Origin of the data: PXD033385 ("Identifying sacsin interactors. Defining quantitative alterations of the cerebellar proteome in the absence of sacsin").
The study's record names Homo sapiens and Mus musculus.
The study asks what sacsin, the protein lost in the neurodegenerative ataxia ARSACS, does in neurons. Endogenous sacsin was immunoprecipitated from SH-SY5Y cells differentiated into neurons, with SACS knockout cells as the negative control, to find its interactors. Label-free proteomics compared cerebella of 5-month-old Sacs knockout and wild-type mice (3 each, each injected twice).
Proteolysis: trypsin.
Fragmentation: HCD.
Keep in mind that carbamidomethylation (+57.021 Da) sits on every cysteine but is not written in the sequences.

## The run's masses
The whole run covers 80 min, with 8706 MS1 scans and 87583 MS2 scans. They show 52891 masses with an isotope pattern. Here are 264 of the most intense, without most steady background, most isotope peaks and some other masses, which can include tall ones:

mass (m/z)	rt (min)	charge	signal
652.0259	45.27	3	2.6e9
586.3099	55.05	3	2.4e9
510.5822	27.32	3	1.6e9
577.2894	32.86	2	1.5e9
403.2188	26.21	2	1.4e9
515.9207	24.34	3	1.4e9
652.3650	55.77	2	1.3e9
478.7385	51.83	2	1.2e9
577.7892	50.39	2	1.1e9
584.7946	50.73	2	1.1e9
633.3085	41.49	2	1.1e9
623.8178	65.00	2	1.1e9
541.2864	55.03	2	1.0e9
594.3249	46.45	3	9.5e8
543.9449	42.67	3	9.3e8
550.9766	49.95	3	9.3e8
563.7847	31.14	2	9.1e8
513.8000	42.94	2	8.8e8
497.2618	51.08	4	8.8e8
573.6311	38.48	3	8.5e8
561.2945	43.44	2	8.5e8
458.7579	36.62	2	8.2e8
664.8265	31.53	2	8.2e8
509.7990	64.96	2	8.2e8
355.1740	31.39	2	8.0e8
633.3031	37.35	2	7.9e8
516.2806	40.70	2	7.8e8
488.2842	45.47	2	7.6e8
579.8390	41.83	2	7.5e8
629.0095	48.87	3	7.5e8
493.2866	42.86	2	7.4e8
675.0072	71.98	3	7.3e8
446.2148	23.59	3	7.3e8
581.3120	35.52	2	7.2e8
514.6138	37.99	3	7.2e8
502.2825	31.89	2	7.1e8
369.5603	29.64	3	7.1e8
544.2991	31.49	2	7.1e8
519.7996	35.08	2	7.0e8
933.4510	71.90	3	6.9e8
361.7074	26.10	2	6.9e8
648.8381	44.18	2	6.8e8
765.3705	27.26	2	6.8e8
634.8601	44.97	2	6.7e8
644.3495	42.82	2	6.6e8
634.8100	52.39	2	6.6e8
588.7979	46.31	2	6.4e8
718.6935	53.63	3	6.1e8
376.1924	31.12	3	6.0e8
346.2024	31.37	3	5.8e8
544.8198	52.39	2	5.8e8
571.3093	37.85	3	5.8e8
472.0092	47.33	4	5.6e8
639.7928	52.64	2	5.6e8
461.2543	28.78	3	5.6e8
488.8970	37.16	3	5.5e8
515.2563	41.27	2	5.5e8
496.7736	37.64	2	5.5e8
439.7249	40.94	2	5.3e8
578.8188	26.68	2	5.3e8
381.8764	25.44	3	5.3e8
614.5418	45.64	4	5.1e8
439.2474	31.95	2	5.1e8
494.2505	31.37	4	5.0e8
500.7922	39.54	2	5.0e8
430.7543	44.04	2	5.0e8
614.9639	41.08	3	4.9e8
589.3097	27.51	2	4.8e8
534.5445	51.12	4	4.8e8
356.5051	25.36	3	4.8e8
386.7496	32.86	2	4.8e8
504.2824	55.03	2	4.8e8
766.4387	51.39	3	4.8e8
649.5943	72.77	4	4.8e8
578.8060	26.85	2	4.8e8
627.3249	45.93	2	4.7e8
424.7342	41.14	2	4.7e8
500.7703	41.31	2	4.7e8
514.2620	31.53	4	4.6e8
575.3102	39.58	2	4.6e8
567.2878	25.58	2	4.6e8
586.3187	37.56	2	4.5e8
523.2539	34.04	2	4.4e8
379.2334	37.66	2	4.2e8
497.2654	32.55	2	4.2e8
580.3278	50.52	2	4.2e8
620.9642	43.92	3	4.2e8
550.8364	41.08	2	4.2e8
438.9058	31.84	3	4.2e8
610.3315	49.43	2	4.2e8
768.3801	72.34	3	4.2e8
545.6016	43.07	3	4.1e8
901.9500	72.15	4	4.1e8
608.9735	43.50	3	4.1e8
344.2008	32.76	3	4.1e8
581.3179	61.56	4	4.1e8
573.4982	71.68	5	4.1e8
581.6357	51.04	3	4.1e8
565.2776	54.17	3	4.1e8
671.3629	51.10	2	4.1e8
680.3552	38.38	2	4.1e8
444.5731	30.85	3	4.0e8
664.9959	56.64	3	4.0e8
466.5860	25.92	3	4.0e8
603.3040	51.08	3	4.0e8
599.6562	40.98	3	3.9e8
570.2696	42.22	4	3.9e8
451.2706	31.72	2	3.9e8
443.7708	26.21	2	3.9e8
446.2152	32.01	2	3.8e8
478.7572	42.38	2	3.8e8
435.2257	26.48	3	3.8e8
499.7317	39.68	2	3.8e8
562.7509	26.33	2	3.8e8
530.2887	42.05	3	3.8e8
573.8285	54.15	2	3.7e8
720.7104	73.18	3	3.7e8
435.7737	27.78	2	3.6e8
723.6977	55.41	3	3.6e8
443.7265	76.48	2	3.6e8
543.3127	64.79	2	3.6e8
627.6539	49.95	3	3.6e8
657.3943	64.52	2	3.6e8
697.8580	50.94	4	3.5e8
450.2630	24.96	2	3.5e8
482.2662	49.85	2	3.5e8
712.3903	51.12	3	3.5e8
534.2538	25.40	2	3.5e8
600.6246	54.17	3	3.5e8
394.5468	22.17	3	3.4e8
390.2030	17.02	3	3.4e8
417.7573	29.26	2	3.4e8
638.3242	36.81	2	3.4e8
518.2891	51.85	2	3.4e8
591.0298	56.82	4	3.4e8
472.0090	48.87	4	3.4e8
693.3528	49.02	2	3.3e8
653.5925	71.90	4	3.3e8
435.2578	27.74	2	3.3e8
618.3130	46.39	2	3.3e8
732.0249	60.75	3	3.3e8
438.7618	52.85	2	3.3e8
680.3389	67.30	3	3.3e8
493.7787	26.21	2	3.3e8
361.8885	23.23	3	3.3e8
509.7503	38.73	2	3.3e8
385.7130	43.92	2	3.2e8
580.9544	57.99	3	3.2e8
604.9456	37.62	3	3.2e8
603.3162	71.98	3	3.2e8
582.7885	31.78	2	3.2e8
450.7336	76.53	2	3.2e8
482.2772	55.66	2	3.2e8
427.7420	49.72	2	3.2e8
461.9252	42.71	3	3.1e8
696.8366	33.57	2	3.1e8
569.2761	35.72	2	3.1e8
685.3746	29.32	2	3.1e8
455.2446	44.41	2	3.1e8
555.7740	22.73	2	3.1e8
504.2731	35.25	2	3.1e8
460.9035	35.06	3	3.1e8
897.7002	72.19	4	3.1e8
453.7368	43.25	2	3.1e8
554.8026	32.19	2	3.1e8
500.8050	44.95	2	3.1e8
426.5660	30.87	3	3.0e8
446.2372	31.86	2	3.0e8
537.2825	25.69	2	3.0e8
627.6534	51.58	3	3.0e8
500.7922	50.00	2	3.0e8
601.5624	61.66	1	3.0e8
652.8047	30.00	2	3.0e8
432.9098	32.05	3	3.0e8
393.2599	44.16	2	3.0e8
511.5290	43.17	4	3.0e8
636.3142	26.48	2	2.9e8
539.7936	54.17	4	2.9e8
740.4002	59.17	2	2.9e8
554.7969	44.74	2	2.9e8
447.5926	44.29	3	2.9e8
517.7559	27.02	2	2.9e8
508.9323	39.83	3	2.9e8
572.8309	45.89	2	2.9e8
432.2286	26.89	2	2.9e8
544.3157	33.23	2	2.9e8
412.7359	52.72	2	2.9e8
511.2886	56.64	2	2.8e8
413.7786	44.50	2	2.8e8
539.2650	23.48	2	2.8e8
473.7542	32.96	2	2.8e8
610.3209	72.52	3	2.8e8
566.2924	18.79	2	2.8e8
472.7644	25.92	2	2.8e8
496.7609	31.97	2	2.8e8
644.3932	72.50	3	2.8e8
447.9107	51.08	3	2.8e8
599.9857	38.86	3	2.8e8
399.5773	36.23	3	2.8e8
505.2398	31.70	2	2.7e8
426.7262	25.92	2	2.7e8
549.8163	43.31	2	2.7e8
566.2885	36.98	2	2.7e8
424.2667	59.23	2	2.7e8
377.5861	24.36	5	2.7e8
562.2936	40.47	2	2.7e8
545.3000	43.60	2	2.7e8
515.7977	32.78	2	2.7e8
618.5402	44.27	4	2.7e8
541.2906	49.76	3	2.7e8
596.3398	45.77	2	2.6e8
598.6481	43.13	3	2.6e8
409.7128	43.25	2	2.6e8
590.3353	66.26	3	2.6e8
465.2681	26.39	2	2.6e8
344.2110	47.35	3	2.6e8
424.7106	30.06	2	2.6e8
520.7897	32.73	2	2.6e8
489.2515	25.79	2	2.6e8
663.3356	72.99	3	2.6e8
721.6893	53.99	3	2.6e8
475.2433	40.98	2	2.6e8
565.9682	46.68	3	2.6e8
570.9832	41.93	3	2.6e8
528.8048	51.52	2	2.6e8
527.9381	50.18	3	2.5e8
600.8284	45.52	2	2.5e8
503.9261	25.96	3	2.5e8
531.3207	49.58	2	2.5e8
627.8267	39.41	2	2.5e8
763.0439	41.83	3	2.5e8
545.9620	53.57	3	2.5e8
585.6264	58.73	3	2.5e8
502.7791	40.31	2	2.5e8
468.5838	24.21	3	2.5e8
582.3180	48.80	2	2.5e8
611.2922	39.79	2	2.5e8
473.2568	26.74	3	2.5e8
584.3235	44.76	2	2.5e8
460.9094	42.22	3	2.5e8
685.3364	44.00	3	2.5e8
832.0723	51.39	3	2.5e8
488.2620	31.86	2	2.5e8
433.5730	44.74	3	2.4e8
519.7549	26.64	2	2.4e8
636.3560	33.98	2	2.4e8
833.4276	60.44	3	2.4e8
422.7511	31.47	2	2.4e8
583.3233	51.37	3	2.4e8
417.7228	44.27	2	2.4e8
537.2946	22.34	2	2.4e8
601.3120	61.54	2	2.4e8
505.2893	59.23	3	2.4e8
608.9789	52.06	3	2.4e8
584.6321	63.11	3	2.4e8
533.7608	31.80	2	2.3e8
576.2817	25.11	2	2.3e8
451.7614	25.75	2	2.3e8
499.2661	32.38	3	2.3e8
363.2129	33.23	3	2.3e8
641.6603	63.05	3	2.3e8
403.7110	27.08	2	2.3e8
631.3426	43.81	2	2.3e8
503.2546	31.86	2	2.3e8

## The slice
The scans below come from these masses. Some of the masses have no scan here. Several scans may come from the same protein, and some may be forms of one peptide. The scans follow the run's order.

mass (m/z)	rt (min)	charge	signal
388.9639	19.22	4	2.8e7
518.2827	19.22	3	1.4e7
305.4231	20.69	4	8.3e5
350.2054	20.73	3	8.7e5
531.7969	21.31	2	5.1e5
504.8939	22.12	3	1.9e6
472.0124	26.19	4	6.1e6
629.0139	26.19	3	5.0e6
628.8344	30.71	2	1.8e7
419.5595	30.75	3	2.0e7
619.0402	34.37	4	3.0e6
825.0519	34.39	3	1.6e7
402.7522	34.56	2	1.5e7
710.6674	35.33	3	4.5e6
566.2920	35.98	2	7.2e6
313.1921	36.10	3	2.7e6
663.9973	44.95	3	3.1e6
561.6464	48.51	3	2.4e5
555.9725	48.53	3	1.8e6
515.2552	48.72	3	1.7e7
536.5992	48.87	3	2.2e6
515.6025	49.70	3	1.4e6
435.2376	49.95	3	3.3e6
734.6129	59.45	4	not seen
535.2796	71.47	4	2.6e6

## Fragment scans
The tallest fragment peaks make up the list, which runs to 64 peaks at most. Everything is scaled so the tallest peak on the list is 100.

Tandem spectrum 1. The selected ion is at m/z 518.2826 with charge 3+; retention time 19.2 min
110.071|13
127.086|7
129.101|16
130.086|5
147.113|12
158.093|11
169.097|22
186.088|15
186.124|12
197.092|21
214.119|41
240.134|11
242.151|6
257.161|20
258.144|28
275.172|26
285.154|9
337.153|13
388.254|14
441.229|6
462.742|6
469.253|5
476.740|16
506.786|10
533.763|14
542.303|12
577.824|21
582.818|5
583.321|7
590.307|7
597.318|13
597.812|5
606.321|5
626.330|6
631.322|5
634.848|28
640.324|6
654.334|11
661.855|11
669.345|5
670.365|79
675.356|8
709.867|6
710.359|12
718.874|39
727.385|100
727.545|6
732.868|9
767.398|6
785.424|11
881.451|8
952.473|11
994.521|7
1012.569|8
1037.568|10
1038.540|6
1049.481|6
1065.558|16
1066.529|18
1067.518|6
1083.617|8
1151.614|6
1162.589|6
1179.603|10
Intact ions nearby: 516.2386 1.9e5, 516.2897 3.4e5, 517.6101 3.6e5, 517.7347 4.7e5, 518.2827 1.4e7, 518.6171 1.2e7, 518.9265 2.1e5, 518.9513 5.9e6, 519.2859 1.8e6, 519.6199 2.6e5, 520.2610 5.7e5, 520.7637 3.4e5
Explained peaks: y1 +K at 147.113, y2 +Q at 275.172, y3 +I at 388.254, y6 +PYH at 785.424, y8 +AR at 1012.569, y8++ at 506.786, y9 +A at 1083.617, y9++ at 542.303, y10++ +A at 577.824, y11++ +N at 634.848, y12++ +A at 670.365, y13++ +N at 727.385, b2 +VN at 214.119, b3 +A at 285.154, y1-H2O at 129.101, y1-NH3 at 130.086, y2-NH3 at 258.144, y11-NH3++ at 626.330, y12-NH3++ at 661.855, y13-NH3++ at 718.874, b2-NH3 at 197.092, b12-NH3++ at 631.322, a2 at 186.124, a3 at 257.161, int(NA-CO) at 158.093, int(NA) at 186.088, int(IQ) at 242.151, H immonium at 110.071
Possible peptides: {"VNANAAARPYHIQK": "99%"}
From: Long-chain-fatty-acid--CoA ligase ACSBG1 (Acsbg1, Q99PU5)

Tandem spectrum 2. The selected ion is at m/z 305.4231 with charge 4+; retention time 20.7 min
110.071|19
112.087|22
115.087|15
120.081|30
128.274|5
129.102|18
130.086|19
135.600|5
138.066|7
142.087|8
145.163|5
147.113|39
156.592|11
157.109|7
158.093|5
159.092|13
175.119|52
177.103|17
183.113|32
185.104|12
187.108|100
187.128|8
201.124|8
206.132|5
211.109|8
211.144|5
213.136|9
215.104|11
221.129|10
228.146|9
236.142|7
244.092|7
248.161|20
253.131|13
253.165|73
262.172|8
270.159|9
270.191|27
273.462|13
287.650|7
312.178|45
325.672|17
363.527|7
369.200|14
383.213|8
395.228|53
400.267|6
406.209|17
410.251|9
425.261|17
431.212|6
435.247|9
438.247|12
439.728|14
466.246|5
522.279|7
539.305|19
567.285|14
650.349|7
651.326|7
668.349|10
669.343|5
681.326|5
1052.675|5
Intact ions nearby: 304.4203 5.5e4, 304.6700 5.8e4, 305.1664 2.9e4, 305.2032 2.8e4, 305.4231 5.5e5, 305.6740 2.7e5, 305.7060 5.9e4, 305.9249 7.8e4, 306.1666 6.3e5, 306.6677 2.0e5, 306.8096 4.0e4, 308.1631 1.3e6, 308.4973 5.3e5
Explained peaks: y1 +R at 175.119, y2 +H at 312.178, y2++ at 156.592, y3 +L at 425.261, y3++ at 213.136, y4 +N at 539.305, y4++ at 270.159, y5 +E at 668.349, y7++ +E[Dehydrated]V at 439.728, y9+++ +RA at 369.200, b2 +LR at 270.191, b2++ at 135.600, y1-H2O at 157.109, y1-NH3 at 158.093, y4-NH3 at 522.279, y5-NH3 at 651.326, y5-H2O++ at 325.672, y7-NH3++ at 431.212, y8-H2O++ at 466.246, b2-NH3 at 253.165, int(RAE[Dehydrated]V) at 438.247, H immonium at 110.071, R-NH3 immonium at 112.087
Possible peptides: {"LRAE[Dehydrated]VENLHR": "50%", "LRAEVE[Dehydrated]NLHR": "35%"}
From: Myelin-oligodendrocyte glycoprotein (Mog, Q61885)

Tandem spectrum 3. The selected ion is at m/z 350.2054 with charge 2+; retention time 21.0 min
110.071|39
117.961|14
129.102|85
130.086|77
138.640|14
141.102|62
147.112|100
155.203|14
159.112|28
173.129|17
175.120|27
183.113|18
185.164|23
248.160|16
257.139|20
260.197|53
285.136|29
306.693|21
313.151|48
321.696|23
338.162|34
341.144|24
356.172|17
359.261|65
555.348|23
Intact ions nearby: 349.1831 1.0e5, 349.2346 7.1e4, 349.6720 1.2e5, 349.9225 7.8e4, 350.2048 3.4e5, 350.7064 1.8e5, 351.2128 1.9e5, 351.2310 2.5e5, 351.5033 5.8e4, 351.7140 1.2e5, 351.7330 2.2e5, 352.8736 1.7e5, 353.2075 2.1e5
Explained peaks: -
Possible peptides: none found

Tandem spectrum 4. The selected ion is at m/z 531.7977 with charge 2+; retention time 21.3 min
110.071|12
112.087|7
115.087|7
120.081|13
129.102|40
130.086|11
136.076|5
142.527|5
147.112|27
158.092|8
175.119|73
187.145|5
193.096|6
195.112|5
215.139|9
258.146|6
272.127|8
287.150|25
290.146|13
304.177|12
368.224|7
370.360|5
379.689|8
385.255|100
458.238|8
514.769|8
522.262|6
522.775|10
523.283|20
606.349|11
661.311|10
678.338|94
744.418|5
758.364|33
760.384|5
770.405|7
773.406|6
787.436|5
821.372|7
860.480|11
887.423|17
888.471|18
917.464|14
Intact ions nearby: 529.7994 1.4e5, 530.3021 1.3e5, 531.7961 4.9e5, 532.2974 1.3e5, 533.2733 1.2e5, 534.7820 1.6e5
Explained peaks: y1 +R at 175.119, y3 +PI at 385.255, b5 at 678.338, b7 +PI at 888.471, y1-NH3 at 158.092, y7-NH3 at 917.464, b5-NH3 at 661.311, b6-NH3 at 758.364, b6-NH3++ at 379.689, a7 at 860.480, precursor-NH3++ at 523.283, R-NH3 immonium at 112.087, F immonium at 120.081
Possible peptides: {"KFMRDPIR": "90%"}
From: Eukaryotic initiation factor 4A-II (Eif4a2, P10630) (or a close relative)

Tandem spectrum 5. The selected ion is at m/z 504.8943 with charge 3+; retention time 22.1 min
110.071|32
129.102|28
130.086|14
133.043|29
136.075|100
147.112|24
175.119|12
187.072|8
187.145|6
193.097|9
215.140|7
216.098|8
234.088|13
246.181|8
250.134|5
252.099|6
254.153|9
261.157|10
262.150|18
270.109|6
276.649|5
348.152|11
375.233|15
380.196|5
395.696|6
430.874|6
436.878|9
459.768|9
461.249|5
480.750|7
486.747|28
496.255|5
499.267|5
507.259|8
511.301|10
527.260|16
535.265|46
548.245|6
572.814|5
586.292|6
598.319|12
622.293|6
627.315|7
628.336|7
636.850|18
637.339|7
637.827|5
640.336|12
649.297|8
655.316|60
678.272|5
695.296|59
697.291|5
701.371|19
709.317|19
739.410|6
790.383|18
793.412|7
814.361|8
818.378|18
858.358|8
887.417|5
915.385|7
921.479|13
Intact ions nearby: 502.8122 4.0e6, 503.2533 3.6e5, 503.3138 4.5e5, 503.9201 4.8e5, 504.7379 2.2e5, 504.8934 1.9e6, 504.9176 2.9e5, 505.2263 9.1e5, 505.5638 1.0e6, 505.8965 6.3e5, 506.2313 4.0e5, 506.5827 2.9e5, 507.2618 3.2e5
Explained peaks: y1 +R at 175.119, y2 +S at 262.150, y3 +L at 375.233, y4 +C at 535.265, y5 +C at 695.296, y5++ at 348.152, y6 +Y at 858.358, y7 +G at 915.385, b5 at 527.260, b7 +AG at 655.316, b8 +Y at 818.378, y5-NH3 at 678.272, a8 at 790.383, C(cam) immonium at 133.043, Y immonium at 136.075
Possible peptides: {"PRGSEAGYCCLSR": "99%"}
From: Long-chain-fatty-acid--CoA ligase ACSBG1 (Acsbg1, Q99PU5)

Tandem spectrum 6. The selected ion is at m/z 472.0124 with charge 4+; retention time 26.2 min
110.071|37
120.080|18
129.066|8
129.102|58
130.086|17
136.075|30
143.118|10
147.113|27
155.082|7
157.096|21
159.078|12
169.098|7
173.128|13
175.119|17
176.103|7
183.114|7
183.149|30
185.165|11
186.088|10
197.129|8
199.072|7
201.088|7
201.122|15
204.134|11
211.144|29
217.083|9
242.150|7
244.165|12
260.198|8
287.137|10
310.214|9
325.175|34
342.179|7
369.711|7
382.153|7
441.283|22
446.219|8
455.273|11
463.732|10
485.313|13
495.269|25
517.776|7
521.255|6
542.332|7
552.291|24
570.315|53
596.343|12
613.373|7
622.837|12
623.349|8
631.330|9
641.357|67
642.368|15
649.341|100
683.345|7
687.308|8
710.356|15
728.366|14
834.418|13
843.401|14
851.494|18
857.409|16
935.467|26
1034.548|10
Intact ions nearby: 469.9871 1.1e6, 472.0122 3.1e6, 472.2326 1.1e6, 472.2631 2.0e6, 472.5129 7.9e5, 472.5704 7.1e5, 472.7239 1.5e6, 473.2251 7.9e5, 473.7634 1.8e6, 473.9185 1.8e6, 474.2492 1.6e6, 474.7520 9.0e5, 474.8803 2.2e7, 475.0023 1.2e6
Explained peaks: y1 +K at 147.113, y2 +G at 204.134, y5 +PGH at 495.269, y6 +G at 552.291, y7 +P at 649.341, y7++ at 325.175, y9 +GQ at 834.418, y10 +T at 935.467, y11 +V at 1034.548, y11++ at 517.776, y13++ +PL at 622.837, b5 at 441.283, b6 +E at 570.315, b7 +A at 641.357, b8++ +P at 369.711, b9 +L at 851.494, y1-H2O at 129.102, y1-NH3 at 130.086, b2-NH3 at 183.114, b3-H2O++ at 120.080, b7-H2O at 623.349, a6 at 542.332, int(AG) at 129.066, int(PG) at 155.082, int(TG) at 159.078, int(AP) at 169.098, int(VT-CO) at 173.128, int(PL-CO) at 183.149, int(GQ) at 186.088, int(AE) at 201.088, int(VT) at 201.122, int(PL) at 211.144, int(AGL) at 242.150, int(TGQ) at 287.137, int(PLV) at 310.214, int(PLVTGQ) at 596.343, H immonium at 110.071
Possible peptides: {"KAGLAEAPLVTGQPGPGHGK": "99%"}
From: Phosphatidylinositol 4-phosphate 5-kinase type-1 gamma (Pip5k1c, O70161)

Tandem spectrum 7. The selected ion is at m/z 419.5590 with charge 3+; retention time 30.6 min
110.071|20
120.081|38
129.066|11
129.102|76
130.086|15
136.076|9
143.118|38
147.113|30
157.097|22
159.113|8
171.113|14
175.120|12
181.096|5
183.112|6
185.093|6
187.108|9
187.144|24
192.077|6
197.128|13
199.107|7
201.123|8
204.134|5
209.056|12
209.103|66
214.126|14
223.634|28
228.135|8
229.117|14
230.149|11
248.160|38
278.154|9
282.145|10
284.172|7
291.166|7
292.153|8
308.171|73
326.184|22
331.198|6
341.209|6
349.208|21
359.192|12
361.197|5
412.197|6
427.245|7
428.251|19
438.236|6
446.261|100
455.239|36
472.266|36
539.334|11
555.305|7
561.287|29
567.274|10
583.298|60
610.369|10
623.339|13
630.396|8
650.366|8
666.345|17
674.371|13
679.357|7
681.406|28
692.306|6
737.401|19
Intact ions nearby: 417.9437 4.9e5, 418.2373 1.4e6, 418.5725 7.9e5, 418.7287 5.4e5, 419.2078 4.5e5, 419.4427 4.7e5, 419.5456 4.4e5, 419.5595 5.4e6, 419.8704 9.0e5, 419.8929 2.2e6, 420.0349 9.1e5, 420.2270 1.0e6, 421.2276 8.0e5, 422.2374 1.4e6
Explained peaks: y1 +K at 147.113, y2 +T at 248.160, y3 +T at 349.208, y4 +P at 446.261, y4++ at 223.634, y5 +D at 561.287, y6 +I at 674.371, b2 +AH at 209.103, b3 +V at 308.171, b4 +F at 455.239, b5 +Q at 583.298, b5++ at 292.153, y1-H2O at 129.102, y1-NH3 at 130.086, y2-H2O at 230.149, y3-H2O at 331.198, y4-H2O at 428.251, b6-NH3 at 679.357, a4 at 427.245, a5 at 555.305, int(PT-CO) at 171.113, int(PT-H2O) at 181.096, int(PT) at 199.107, int(ID-CO) at 201.123, int(ID) at 229.117, H immonium at 110.071, F immonium at 120.081
Possible peptides: {"AHVFQIDPTTK": "99%"}
From: Homer protein homolog 3 (Homer3, Q99JP6)

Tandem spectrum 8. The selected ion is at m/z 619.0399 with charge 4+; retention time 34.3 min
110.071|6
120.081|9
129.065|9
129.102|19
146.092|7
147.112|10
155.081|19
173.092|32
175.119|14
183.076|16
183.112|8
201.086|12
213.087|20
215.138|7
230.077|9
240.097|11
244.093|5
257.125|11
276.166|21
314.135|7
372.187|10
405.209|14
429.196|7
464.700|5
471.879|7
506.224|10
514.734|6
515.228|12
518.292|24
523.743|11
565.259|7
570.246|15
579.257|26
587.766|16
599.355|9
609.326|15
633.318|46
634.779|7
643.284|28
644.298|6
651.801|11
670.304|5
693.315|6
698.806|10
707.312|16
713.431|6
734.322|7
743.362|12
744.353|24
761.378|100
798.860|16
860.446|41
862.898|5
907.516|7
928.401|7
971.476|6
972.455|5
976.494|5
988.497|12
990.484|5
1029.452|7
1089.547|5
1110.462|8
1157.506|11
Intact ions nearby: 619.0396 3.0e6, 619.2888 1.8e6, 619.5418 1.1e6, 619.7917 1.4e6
Explained peaks: y1 +R at 175.119, y2 +T at 276.166, y3 +E at 405.209, y4 +L at 518.292, y5 +D at 633.318, y6 +Q at 761.378, y7 +V at 860.446, y8 +Q at 988.497, b2 +EA at 201.086, y6-H2O at 743.362, y6-NH3 at 744.353, y6-H2O++ at 372.187, y8-NH3 at 971.476, b2-H2O at 183.076, b10-H2O at 1110.462, b13-H2O++ at 734.322, a2 at 173.092, int(PD) at 213.087, int(QD) at 244.093, int(QQ) at 257.125, int(PDT) at 314.135
Possible peptides: {"EAPDTAEREETQQQVQDLETR": "90%"}
From: Homer protein homolog 3 (Homer3, Q99JP6)

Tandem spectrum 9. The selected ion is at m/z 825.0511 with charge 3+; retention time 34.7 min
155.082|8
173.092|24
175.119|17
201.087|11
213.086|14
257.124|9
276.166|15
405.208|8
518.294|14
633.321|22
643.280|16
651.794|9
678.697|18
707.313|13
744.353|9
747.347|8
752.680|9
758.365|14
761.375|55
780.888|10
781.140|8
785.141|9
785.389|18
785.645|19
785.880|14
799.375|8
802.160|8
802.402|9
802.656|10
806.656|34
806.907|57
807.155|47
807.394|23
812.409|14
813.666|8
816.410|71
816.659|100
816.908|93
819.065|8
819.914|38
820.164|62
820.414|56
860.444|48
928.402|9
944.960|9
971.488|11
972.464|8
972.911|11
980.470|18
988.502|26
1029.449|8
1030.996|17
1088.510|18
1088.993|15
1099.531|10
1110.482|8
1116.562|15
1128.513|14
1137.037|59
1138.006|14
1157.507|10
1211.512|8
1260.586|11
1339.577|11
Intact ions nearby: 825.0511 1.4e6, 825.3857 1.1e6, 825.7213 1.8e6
Same neutral mass as scan 8, at another charge and at about the same time. Recurring here: scan 8's y1, y2, y3, y4, y5, y6, y7 and y8.
Explained peaks: y1 +R at 175.119, y2 +T at 276.166, y3 +E at 405.208, y4 +L at 518.294, y5 +D at 633.321, y6 +Q at 761.375, y7 +V at 860.444, y8 +Q at 988.502, y9 +Q at 1116.562, y15++ at 944.960, y16++ +A at 980.470, y17++ +T at 1030.996, y18++ +D at 1088.510, y19++ +P at 1137.037, y19+++ at 758.365, b2 +EA at 201.087, y6-NH3 at 744.353, y8-NH3 at 971.488, y9-NH3 at 1099.531, y19-NH3++ at 1128.513, b10-H2O at 1110.482, b11-H2O at 1211.512, b12-H2O at 1339.577, a2 at 173.092
Possible peptides: {"EAPDTAEREETQQQVQDLETR": "99%"}
From: Homer protein homolog 3 (Homer3, Q99JP6)

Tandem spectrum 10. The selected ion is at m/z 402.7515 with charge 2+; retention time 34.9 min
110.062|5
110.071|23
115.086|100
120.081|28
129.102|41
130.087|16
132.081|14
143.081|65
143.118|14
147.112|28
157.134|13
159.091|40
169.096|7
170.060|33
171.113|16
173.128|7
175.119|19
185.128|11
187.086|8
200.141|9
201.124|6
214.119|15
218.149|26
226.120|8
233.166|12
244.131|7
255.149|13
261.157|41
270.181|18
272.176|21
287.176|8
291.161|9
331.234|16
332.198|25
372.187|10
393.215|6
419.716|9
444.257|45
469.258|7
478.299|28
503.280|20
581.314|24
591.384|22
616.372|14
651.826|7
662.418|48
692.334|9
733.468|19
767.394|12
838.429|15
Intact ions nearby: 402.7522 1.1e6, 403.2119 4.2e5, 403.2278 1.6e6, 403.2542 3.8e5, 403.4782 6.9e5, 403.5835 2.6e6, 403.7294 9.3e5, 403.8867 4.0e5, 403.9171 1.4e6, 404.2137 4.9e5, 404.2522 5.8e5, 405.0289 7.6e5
Explained peaks: y1 +K at 147.112, y2 +A at 218.149, y3 +I at 331.234, y4 +F at 478.299, y5 +L at 591.384, y6 +A at 662.418, b2 +AA at 143.081, b3 +A at 214.119, y1-H2O at 129.102, y1-NH3 at 130.087, y2-NH3 at 201.124, a2 at 115.086, int(AL-CO) at 157.134, int(AL) at 185.128, int(LF-CO) at 233.166, int(LF) at 261.157, int(ALF) at 332.198, F immonium at 120.081
Possible peptides: {"AAALFIAK": "99%"}
From: Tubulin polyglutamylase complex subunit 1 (Tpgs1, Q99MS8)
Likely interfering peptide: VGIVAWHPTAR (3+), giving y1 at 175.119, b3 at 270.181, y4 at 444.257, y5 at 581.314, y6 at 767.394, y7 at 838.429

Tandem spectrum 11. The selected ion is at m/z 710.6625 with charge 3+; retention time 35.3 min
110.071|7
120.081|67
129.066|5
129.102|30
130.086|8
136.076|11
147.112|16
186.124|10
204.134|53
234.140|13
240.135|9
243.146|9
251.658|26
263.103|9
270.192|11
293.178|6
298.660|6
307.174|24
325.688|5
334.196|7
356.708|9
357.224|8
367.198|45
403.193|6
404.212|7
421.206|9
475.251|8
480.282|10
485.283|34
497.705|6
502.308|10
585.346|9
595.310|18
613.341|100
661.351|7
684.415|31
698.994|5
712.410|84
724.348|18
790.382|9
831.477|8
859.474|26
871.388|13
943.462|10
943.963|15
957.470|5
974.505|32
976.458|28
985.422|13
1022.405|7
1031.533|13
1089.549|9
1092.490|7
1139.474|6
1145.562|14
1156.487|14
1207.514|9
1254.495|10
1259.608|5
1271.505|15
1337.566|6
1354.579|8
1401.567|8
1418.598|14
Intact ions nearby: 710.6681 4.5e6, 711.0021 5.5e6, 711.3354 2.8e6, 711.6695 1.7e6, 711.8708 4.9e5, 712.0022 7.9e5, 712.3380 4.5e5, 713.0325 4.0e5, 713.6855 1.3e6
Explained peaks: y1 +K at 147.112, y2 +G at 204.134, y3 +Y at 367.198, y4 +I at 480.282, y5 +D at 595.310, y6 +E at 724.348, y7 +M[Oxidation] at 871.388, y8 +N at 985.422, y10 +GN at 1156.487, y11 +D at 1271.505, y12 +F at 1418.598, b2 +RI at 270.192, b3 +S at 357.224, b4 +Q at 485.283, b4++ at 243.146, b5 +Q at 613.341, b5++ at 307.174, b6 +V at 712.410, b6++ at 356.708, b7 +F at 859.474, b8 +D at 974.505, b9 +G at 1031.533, b10 +N at 1145.562, b11 +N at 1259.608, y1-H2O at 129.102, y1-NH3 at 130.086, y2-H2O at 186.124, y10-CH4SO at 1092.490, y10-NH3 at 1139.474, y11-CH4SO at 1207.514, y11-NH3 at 1254.495, y12-NH3 at 1401.567, b4-H2O++ at 234.140, b5-NH3++ at 298.660, b8-NH3 at 957.470, a5 at 585.346, a6 at 684.415, a7 at 831.477, int(FD) at 263.103, F immonium at 120.081, Y immonium at 136.076
Possible peptides: {"RISQQVFDGNNM[Oxidation]EDIYGK": "90%"}
From: Mannose-6-phosphate isomerase (Mpi, Q924M7)

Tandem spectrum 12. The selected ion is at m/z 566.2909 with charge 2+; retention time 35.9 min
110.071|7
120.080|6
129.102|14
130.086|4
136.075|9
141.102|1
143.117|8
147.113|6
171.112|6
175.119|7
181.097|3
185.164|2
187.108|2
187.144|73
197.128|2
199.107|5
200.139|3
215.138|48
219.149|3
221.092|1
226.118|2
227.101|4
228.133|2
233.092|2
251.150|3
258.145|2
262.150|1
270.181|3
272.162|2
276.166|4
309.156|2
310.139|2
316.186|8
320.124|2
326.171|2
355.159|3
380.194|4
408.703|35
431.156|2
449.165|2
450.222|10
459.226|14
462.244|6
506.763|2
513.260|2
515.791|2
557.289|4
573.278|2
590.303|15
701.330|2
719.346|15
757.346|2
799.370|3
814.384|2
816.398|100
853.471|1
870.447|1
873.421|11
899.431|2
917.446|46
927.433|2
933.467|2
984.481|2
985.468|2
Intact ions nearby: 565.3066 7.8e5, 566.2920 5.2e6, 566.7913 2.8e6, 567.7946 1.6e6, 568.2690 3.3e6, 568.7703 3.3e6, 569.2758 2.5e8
Explained peaks: y1 +R at 175.119, y2 +T at 276.166, y3 +W at 462.244, y4 +Q at 590.303, y5 +E at 719.346, y6 +P at 816.398, y6++ at 408.703, y7 +T at 917.446, y7++ at 459.226, b2 +TL at 215.138, b3 +T at 316.186, y4-NH3 at 573.278, y5-H2O at 701.330, y6-NH3 at 799.370, y7-H2O at 899.431, y7-H2O++ at 450.222, y8-H2O++ at 506.763, b2-H2O at 197.128, a2 at 187.144, precursor-H2O++ at 557.289, int(TP-CO) at 171.112, int(TP-H2O) at 181.097, int(TP) at 199.107, int(PE) at 227.101, int(PEQ) at 355.159
Possible peptides: {"TLTPEQWTR": "99%"}
From: BolA-like protein 2 (Bola2, Q8BGS2)

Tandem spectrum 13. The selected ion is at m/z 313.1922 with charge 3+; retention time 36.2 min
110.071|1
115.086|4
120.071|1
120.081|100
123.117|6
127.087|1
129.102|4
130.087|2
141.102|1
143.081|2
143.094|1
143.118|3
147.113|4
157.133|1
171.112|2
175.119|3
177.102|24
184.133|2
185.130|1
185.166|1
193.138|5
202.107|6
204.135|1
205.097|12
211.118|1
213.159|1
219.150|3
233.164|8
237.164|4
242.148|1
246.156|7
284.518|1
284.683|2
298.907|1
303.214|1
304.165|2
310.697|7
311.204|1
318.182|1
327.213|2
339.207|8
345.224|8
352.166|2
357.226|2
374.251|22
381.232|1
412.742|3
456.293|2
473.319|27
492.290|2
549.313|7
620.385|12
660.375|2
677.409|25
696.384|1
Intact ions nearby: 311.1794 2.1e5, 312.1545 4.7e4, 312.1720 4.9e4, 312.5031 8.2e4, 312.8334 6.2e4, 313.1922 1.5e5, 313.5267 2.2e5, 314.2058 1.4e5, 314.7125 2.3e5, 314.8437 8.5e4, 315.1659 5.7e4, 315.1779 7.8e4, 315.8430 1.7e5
Explained peaks: y1 +K at 147.113, y2 +R at 303.214, y3 +A at 374.251, y4 +V at 473.319, y4++ at 237.164, y5 +F at 620.385, y5++ at 310.697, y6 +G at 677.409, y6++ at 339.207, y7++ +F at 412.742, b3 +LFG at 318.182, y1-H2O at 129.102, y1-NH3 at 130.087, y3-NH3 at 357.226, y4-NH3 at 456.293, a2 at 233.164, int(VA-CO) at 143.118, int(VA) at 171.112, int(FG-CO) at 177.102, int(FG) at 205.097, int(GFV) at 304.165, int(VAR) at 327.213, int(FGF) at 352.166, F immonium at 120.081
Possible peptides: {"LFGFVARK": "99%"}
From: Tensin-1 (Tns1, E9Q0S6)

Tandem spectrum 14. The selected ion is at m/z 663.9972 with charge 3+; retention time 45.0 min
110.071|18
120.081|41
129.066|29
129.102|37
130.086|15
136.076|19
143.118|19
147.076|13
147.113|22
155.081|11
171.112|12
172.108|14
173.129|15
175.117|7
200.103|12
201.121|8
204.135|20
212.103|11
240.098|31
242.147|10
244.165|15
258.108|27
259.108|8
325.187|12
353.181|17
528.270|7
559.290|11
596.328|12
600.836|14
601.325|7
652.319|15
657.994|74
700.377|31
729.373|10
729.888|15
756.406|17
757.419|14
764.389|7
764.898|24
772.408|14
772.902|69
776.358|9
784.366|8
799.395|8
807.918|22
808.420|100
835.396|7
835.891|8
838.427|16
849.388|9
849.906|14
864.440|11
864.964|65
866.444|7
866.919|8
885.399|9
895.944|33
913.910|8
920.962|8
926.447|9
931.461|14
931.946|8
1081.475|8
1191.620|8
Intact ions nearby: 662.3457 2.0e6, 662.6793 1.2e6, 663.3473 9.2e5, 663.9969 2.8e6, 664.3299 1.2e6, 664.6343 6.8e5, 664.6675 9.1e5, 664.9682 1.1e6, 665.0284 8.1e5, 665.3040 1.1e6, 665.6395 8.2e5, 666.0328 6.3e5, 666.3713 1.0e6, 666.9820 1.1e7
Explained peaks: y1 +K at 147.113, y2 +G at 204.135, y11++ at 596.328, y13++ +AH at 700.377, y14++ +E at 764.898, y15++ +F at 838.427, y15+++ at 559.290, y16++ +D at 895.944, y17++ +A at 931.461, b2 +QA at 200.103, y1-H2O at 129.102, y1-NH3 at 130.086, b14-NH3++ at 776.358, b15-NH3++ at 849.906, a2 at 172.108, precursor-H2O+++ at 657.994, H immonium at 110.071, F immonium at 120.081
Possible peptides: {"QADFEAHNILRESGFAGK": "90%"}
From: GMP synthase [glutamine-hydrolyzing] (Gmps, Q3THK7)

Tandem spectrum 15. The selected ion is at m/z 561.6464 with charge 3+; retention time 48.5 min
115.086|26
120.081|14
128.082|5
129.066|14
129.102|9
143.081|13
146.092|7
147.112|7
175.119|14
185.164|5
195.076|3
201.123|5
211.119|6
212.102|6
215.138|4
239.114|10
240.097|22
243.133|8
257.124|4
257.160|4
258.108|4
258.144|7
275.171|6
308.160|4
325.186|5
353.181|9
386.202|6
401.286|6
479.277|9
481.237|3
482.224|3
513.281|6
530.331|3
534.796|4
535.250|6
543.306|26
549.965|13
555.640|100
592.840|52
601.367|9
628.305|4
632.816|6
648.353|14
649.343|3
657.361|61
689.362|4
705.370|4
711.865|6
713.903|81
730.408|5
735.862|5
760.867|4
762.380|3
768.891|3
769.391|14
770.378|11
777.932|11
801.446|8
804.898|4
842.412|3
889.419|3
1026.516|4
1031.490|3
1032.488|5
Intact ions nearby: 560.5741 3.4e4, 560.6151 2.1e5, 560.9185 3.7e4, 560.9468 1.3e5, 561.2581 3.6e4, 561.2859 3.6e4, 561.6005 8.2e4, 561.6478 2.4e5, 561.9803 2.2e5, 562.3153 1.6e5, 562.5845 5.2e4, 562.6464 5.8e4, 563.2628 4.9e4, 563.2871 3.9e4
Explained peaks: y1 +R at 175.119, y3 +LL at 401.286, y4 +E at 530.331, y5 +A at 601.367, y6 +E at 730.408, y7 +A at 801.446, y8++ +R at 479.277, y9++ +Q at 543.306, y10++ +V at 592.840, y11++ +E at 657.361, y12++ +L at 713.903, y13++ +Q at 777.932, b2 +QQ at 257.124, y9-NH3++ at 534.796, y11-H2O++ at 648.353, b2-H2O at 239.114, b2-NH3 at 240.097, b3-NH3 at 353.181, b4-H2O at 481.237, b4-NH3 at 482.224, b11-H2O++ at 632.816, b12-H2O++ at 689.362, precursor-H2O+++ at 555.640, int(LE-CO) at 215.138, int(LE) at 243.133, int(EVQR) at 513.281
Possible peptides: {"QQLEVQRAEAELLR": "99%"}
From: Homer protein homolog 3 (Homer3, Q99JP6)

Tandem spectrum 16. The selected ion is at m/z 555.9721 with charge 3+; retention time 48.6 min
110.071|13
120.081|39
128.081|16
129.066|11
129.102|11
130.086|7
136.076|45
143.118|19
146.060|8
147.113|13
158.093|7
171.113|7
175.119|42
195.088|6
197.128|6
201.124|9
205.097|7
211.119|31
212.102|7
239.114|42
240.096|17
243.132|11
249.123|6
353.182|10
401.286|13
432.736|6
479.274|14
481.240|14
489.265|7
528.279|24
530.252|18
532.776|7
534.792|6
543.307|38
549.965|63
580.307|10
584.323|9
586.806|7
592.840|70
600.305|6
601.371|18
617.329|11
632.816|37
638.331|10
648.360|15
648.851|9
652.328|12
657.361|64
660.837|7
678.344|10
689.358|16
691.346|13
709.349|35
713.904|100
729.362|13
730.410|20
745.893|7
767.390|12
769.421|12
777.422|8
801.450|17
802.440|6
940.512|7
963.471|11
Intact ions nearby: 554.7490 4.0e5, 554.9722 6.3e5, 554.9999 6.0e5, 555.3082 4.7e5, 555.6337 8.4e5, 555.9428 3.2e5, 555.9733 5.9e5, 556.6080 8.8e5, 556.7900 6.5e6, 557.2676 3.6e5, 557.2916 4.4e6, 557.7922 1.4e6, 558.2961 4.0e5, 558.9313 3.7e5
Against scan 15, the neutral mass is about 17.02 Da lighter. Recurring here: that scan's y5, y6, y7, y8++, y9++, y10++, y11++ and y12++. Shifted by that mass: scan 15's b2 to 240.096.
Explained peaks: y1 +R at 175.119, y3 +LL at 401.286, y5 +AE at 601.371, y6 +E at 730.410, y7 +A at 801.450, y8++ +R at 479.274, y9++ +Q at 543.307, y10++ +V at 592.840, y11++ +E at 657.361, y12++ +L at 713.904, b2 +[Gln->pyro-Glu]-QQ at 240.096, b3 +L at 353.182, b6 +EVQ at 709.349, y1-NH3 at 158.093, y8-NH3 at 940.512, y9-NH3++ at 534.792, y10-NH3++ at 584.323, y11-H2O++ at 648.360, y11-NH3++ at 648.851, y13-NH3++ at 769.421, b6-H2O at 691.346, a2 at 212.102, precursor-H2O+++ at 549.965, int(LE) at 243.132
Possible peptides: {"[Gln->pyro-Glu]-QQLEVQRAEAELLR": "90%"}
From: Homer protein homolog 3 (Homer3, Q99JP6)

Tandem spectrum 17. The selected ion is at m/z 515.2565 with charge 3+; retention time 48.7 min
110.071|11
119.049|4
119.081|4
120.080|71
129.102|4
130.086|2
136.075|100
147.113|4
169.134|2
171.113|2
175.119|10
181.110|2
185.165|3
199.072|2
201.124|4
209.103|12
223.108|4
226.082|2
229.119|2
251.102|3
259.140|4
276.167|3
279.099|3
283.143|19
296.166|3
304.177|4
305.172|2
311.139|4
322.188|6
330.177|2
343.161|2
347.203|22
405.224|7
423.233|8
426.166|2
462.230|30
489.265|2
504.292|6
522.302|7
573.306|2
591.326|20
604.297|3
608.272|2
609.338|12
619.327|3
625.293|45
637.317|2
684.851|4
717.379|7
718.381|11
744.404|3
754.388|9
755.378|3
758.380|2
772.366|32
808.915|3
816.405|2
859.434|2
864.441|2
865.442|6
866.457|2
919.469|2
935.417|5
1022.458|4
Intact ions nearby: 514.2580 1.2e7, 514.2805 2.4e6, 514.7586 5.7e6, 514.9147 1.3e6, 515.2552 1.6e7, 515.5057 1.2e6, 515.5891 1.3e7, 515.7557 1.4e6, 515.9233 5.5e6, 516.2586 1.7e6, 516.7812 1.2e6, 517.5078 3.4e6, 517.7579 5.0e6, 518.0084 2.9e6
Explained peaks: y1 +R at 175.119, y2 +T at 276.167, y3 +A at 347.203, y4 +D at 462.230, y5 +Y at 625.293, y6 +F at 772.366, y7 +Y at 935.417, y8 +S at 1022.458, b2 +HA at 209.103, b3 +L at 322.188, b4 +T at 423.233, b5 +V at 522.302, b6 +S at 609.338, b6++ at 305.172, b8 +YF at 919.469, y2-NH3 at 259.140, y3-NH3 at 330.177, y4-NH3++ at 223.108, y5-NH3 at 608.272, b3-H2O at 304.177, b4-H2O at 405.224, b5-H2O at 504.292, b6-H2O at 591.326, b6-H2O++ at 296.166, b7-H2O at 754.388, a2 at 181.110, int(TV) at 201.124, int(SY) at 251.102, int(YD) at 279.099, int(YF-CO) at 283.143, int(YF) at 311.139, int(FYD) at 426.166, H immonium at 110.071, F immonium at 120.080, Y immonium at 136.075
Possible peptides: {"HALTVSYFYDATR": "99%"}
From: Homer protein homolog 3 (Homer3, Q99JP6)

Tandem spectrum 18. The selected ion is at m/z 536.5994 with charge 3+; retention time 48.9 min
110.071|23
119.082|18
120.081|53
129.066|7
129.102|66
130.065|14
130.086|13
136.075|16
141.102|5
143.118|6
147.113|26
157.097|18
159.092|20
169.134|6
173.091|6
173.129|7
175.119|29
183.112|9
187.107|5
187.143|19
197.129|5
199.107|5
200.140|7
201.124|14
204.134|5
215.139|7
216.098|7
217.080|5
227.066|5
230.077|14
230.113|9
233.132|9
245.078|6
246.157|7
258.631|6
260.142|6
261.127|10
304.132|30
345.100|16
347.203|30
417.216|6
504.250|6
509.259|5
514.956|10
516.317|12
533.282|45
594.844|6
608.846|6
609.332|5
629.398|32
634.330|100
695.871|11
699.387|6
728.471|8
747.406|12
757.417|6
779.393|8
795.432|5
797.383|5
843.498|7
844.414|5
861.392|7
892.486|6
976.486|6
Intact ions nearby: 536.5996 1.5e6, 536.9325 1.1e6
Explained peaks: y1 +R at 175.119, y2 +A at 246.157, y3 +T at 347.203, y4 +W at 533.282, y5 +T at 634.330, y8 +DNI at 976.486, b2 +GV at 157.097, b3 +M[Oxidation] at 304.132, b4 +L at 417.216, b5 +S at 504.250, y4-NH3++ at 258.631, b8-CH4SO at 797.383, a2 at 129.102, int(TA) at 173.091, int(LS-CO) at 173.129, int(LS-H2O) at 183.112, int(IT-CO) at 187.143, int(IT-H2O) at 197.129, int(LS) at 201.124, int(IT) at 215.139, int(SQ) at 216.098, int(DN) at 230.077, int(M[Oxidation]L-CO) at 233.132, int(M[Oxidation]L) at 261.127, W immonium at 159.092
Possible peptides: {"GVM[Oxidation]LSQDNITWTAR": "99%"}
From: Long-chain-fatty-acid--CoA ligase ACSBG1 (Acsbg1, Q99PU5)

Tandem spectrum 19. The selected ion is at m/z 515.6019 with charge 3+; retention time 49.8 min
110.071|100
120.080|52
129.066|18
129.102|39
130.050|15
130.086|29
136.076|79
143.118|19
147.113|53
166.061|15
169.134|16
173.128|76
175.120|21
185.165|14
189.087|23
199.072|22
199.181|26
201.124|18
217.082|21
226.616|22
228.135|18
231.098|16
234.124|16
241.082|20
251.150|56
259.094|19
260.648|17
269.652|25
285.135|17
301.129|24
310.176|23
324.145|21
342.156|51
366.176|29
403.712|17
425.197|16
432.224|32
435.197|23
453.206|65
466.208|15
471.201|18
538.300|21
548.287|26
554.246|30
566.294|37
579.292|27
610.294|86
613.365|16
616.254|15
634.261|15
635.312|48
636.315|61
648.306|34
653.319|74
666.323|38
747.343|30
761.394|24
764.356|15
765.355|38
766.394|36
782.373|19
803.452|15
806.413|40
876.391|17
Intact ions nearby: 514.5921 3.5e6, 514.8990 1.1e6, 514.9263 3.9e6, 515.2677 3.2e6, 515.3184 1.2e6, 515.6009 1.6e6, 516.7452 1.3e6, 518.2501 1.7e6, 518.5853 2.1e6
Explained peaks: y1 +K at 147.113, y2 +Y at 310.176, y4 +DE at 554.246, y5 +V at 653.319, y6 +I at 766.394, b2 +AG at 129.066, b5 +HEA at 466.208, b6 +L at 579.292, b7 +S at 666.323, y1-H2O at 129.102, y1-NH3 at 130.086, y5-H2O at 635.312, b7-H2O at 648.306, b8-H2O at 761.394, H immonium at 110.071, Y immonium at 136.076
Possible peptides: {"AGHEALSIIVDEYK": "99%"}
From: Coiled-coil domain-containing protein 91 (Ccdc91, Q9D8L5)

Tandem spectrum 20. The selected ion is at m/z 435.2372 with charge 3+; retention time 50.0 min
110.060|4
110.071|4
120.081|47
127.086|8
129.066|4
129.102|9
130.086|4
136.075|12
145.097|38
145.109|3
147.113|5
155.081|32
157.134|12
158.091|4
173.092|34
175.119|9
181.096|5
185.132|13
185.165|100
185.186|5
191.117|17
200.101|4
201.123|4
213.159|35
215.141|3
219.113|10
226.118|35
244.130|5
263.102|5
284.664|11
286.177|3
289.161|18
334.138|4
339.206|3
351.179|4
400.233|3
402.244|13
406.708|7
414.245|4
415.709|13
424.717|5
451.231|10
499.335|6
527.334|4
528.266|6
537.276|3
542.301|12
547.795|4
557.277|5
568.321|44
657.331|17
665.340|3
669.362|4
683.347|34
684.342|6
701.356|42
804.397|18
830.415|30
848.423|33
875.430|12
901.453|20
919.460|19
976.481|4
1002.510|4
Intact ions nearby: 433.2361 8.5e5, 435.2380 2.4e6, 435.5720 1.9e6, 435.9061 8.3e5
Explained peaks: y1 +R at 175.119, y3 +GG at 289.161, y4 +L at 402.244, y7 +DTT[Dehydrated] at 701.356, y7++ at 351.179, y8 +F at 848.423, y8++ at 424.717, y9 +A at 919.460, b2 +VL at 213.159, y1-NH3 at 158.091, y6-H2O at 568.321, y6-H2O++ at 284.664, y7-H2O at 683.347, y8-H2O at 830.415, y8-H2O++ at 415.709, y9-H2O at 901.453, y9-H2O++ at 451.231, y11-H2O++ at 537.276, a2 at 185.165, int(AT-CO) at 145.097, int(AT-H2O) at 155.081, int(AT) at 173.092, int(AF-CO) at 191.117, int(AF) at 219.113, int(ATA-H2O) at 226.118, int(ATA) at 244.130, int(FD) at 263.102, int(LAT) at 286.177, int(AFD) at 334.138, F immonium at 120.081
Possible peptides: {"VLATAFDTT[Dehydrated]LGGR": "40%", "VLATAFDT[Dehydrated]TLGGR": "40%", "VLATAFD[Dehydrated]TTLGGR": "10%"}
From: Heat shock 70 kDa protein 4 (Hspa4, Q61316)

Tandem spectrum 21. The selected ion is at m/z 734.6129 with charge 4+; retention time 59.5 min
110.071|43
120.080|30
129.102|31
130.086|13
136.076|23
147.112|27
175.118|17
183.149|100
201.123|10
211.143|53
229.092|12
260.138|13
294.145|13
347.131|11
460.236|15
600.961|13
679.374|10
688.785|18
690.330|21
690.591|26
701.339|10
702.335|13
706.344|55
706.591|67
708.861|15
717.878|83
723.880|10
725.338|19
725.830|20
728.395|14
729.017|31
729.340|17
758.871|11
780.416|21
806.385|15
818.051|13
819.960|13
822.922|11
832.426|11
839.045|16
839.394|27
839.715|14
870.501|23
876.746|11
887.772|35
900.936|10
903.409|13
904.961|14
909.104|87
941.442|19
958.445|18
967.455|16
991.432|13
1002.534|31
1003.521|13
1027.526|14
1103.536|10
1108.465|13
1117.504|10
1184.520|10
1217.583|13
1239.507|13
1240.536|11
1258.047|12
Explained peaks: y1 +K at 147.112, y2 +M[Oxidation] at 294.145, y9 at 1108.465, y10 +M at 1239.507, y11++ +H at 688.785, y20++ at 1184.520, y21++ +F at 1258.047, y21+++ at 839.045, y22+++ +I at 876.746, y23+++ +P at 909.104, y24+++ +P at 941.442, b2 +LP at 211.143, b14++ at 780.416, y1-H2O at 129.102, y1-NH3 at 130.086, y6-CH4SO at 701.339, a2 at 183.149, H immonium at 110.071, F immonium at 120.080
Possible peptides: {"LPPIFAGNKEELIHHMDEVNDELM[Oxidation]K": "90%"}
From: Epidermal growth factor receptor kinase substrate 8-like protein 2 (Eps8l2, Q99K30)

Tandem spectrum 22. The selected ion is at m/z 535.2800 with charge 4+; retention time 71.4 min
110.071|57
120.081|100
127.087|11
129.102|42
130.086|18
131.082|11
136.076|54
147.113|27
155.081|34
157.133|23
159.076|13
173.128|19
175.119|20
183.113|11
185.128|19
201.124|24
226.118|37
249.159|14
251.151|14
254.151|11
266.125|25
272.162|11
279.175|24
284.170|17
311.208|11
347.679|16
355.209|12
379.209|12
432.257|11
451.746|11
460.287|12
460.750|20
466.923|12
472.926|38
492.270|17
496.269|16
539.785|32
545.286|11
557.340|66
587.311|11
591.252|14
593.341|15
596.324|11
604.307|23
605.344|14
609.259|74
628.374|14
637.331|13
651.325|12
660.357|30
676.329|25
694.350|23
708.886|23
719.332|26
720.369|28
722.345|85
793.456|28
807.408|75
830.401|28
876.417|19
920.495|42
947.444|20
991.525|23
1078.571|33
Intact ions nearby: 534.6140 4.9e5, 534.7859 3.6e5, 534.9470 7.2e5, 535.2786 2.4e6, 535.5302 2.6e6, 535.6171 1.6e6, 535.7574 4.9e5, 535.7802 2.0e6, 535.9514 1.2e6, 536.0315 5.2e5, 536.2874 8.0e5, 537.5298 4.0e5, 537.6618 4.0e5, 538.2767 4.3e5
Explained peaks: y1 +R at 175.119, y8 at 876.417, y9 +A at 947.444, b9 at 1078.571, b9++ at 539.785, b10++ +L at 596.324, b10-H2O++ at 587.311, F immonium at 120.081, Y immonium at 136.076
Possible peptides: {"QYLARFLEGLALDM[Oxidation]GTAPR": "45%"}
From: Protein Bop (RTL10, Q7L3V2, Homo sapiens), if the peptide is right
Likely interfering peptide: LHFFMPGFAPLTAR (3+), giving b2 at 251.151, y4 at 460.287, b4 at 545.286, y5 at 557.340, y6 at 628.374, b7 at 830.401

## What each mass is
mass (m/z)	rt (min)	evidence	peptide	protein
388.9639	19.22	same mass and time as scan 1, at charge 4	VNANAAARPYHIQK	Acsbg1
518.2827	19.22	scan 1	VNANAAARPYHIQK	Acsbg1
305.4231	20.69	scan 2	LRAE[Dehydrated]VENLHR (site uncertain)	Mog
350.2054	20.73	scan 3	not assigned	-
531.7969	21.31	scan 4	KFMRDPIR	Eif4a2 (or a close relative)
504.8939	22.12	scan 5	PRGSEAGYCCLSR	Acsbg1
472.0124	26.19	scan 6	KAGLAEAPLVTGQPGPGHGK	Pip5k1c
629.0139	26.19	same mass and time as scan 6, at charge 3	KAGLAEAPLVTGQPGPGHGK	Pip5k1c
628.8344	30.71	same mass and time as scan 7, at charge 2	AHVFQIDPTTK	Homer3
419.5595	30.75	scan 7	AHVFQIDPTTK	Homer3
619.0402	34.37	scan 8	EAPDTAEREETQQQVQDLETR	Homer3
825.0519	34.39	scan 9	EAPDTAEREETQQQVQDLETR	Homer3
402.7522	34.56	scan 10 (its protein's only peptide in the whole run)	AAALFIAK	Tpgs1 (rests on one peptide)
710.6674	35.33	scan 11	RISQQVFDGNNM[Oxidation]EDIYGK	Mpi
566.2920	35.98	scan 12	TLTPEQWTR	Bola2
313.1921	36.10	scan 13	LFGFVARK	Tns1
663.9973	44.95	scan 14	QADFEAHNILRESGFAGK	Gmps
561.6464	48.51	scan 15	QQLEVQRAEAELLR	Homer3
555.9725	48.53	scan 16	[Gln->pyro-Glu]-QQLEVQRAEAELLR	Homer3
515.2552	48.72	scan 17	HALTVSYFYDATR	Homer3
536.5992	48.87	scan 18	GVM[Oxidation]LSQDNITWTAR	Acsbg1
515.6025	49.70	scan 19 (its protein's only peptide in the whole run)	AGHEALSIIVDEYK	Ccdc91 (rests on one peptide)
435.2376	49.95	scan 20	VLATAFDTT[Dehydrated]LGGR (site uncertain)	Hspa4
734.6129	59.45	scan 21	LPPIFAGNKEELIHHMDEVNDELM[Oxidation]K	Eps8l2
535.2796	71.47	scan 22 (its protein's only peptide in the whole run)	QYLARFLEGLALDM[Oxidation]GTAPR (only a guess)	RTL10, if the peptide is right (rests on one peptide)

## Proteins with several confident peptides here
- Scans 1, 5 and 18: 3 peptides of Long-chain-fatty-acid--CoA ligase ACSBG1 (Acsbg1, Q99PU5). These scans cover residues 2-14, 288-301 and 665-678 of its 721 residues.
- Scans 7, 8, 9, 15, 16 and 17: 4 peptides of Homer protein homolog 3 (Homer3, Q99JP6). These scans cover residues 14-24, 33-45, 215-228 and 278-298 of its 356 residues.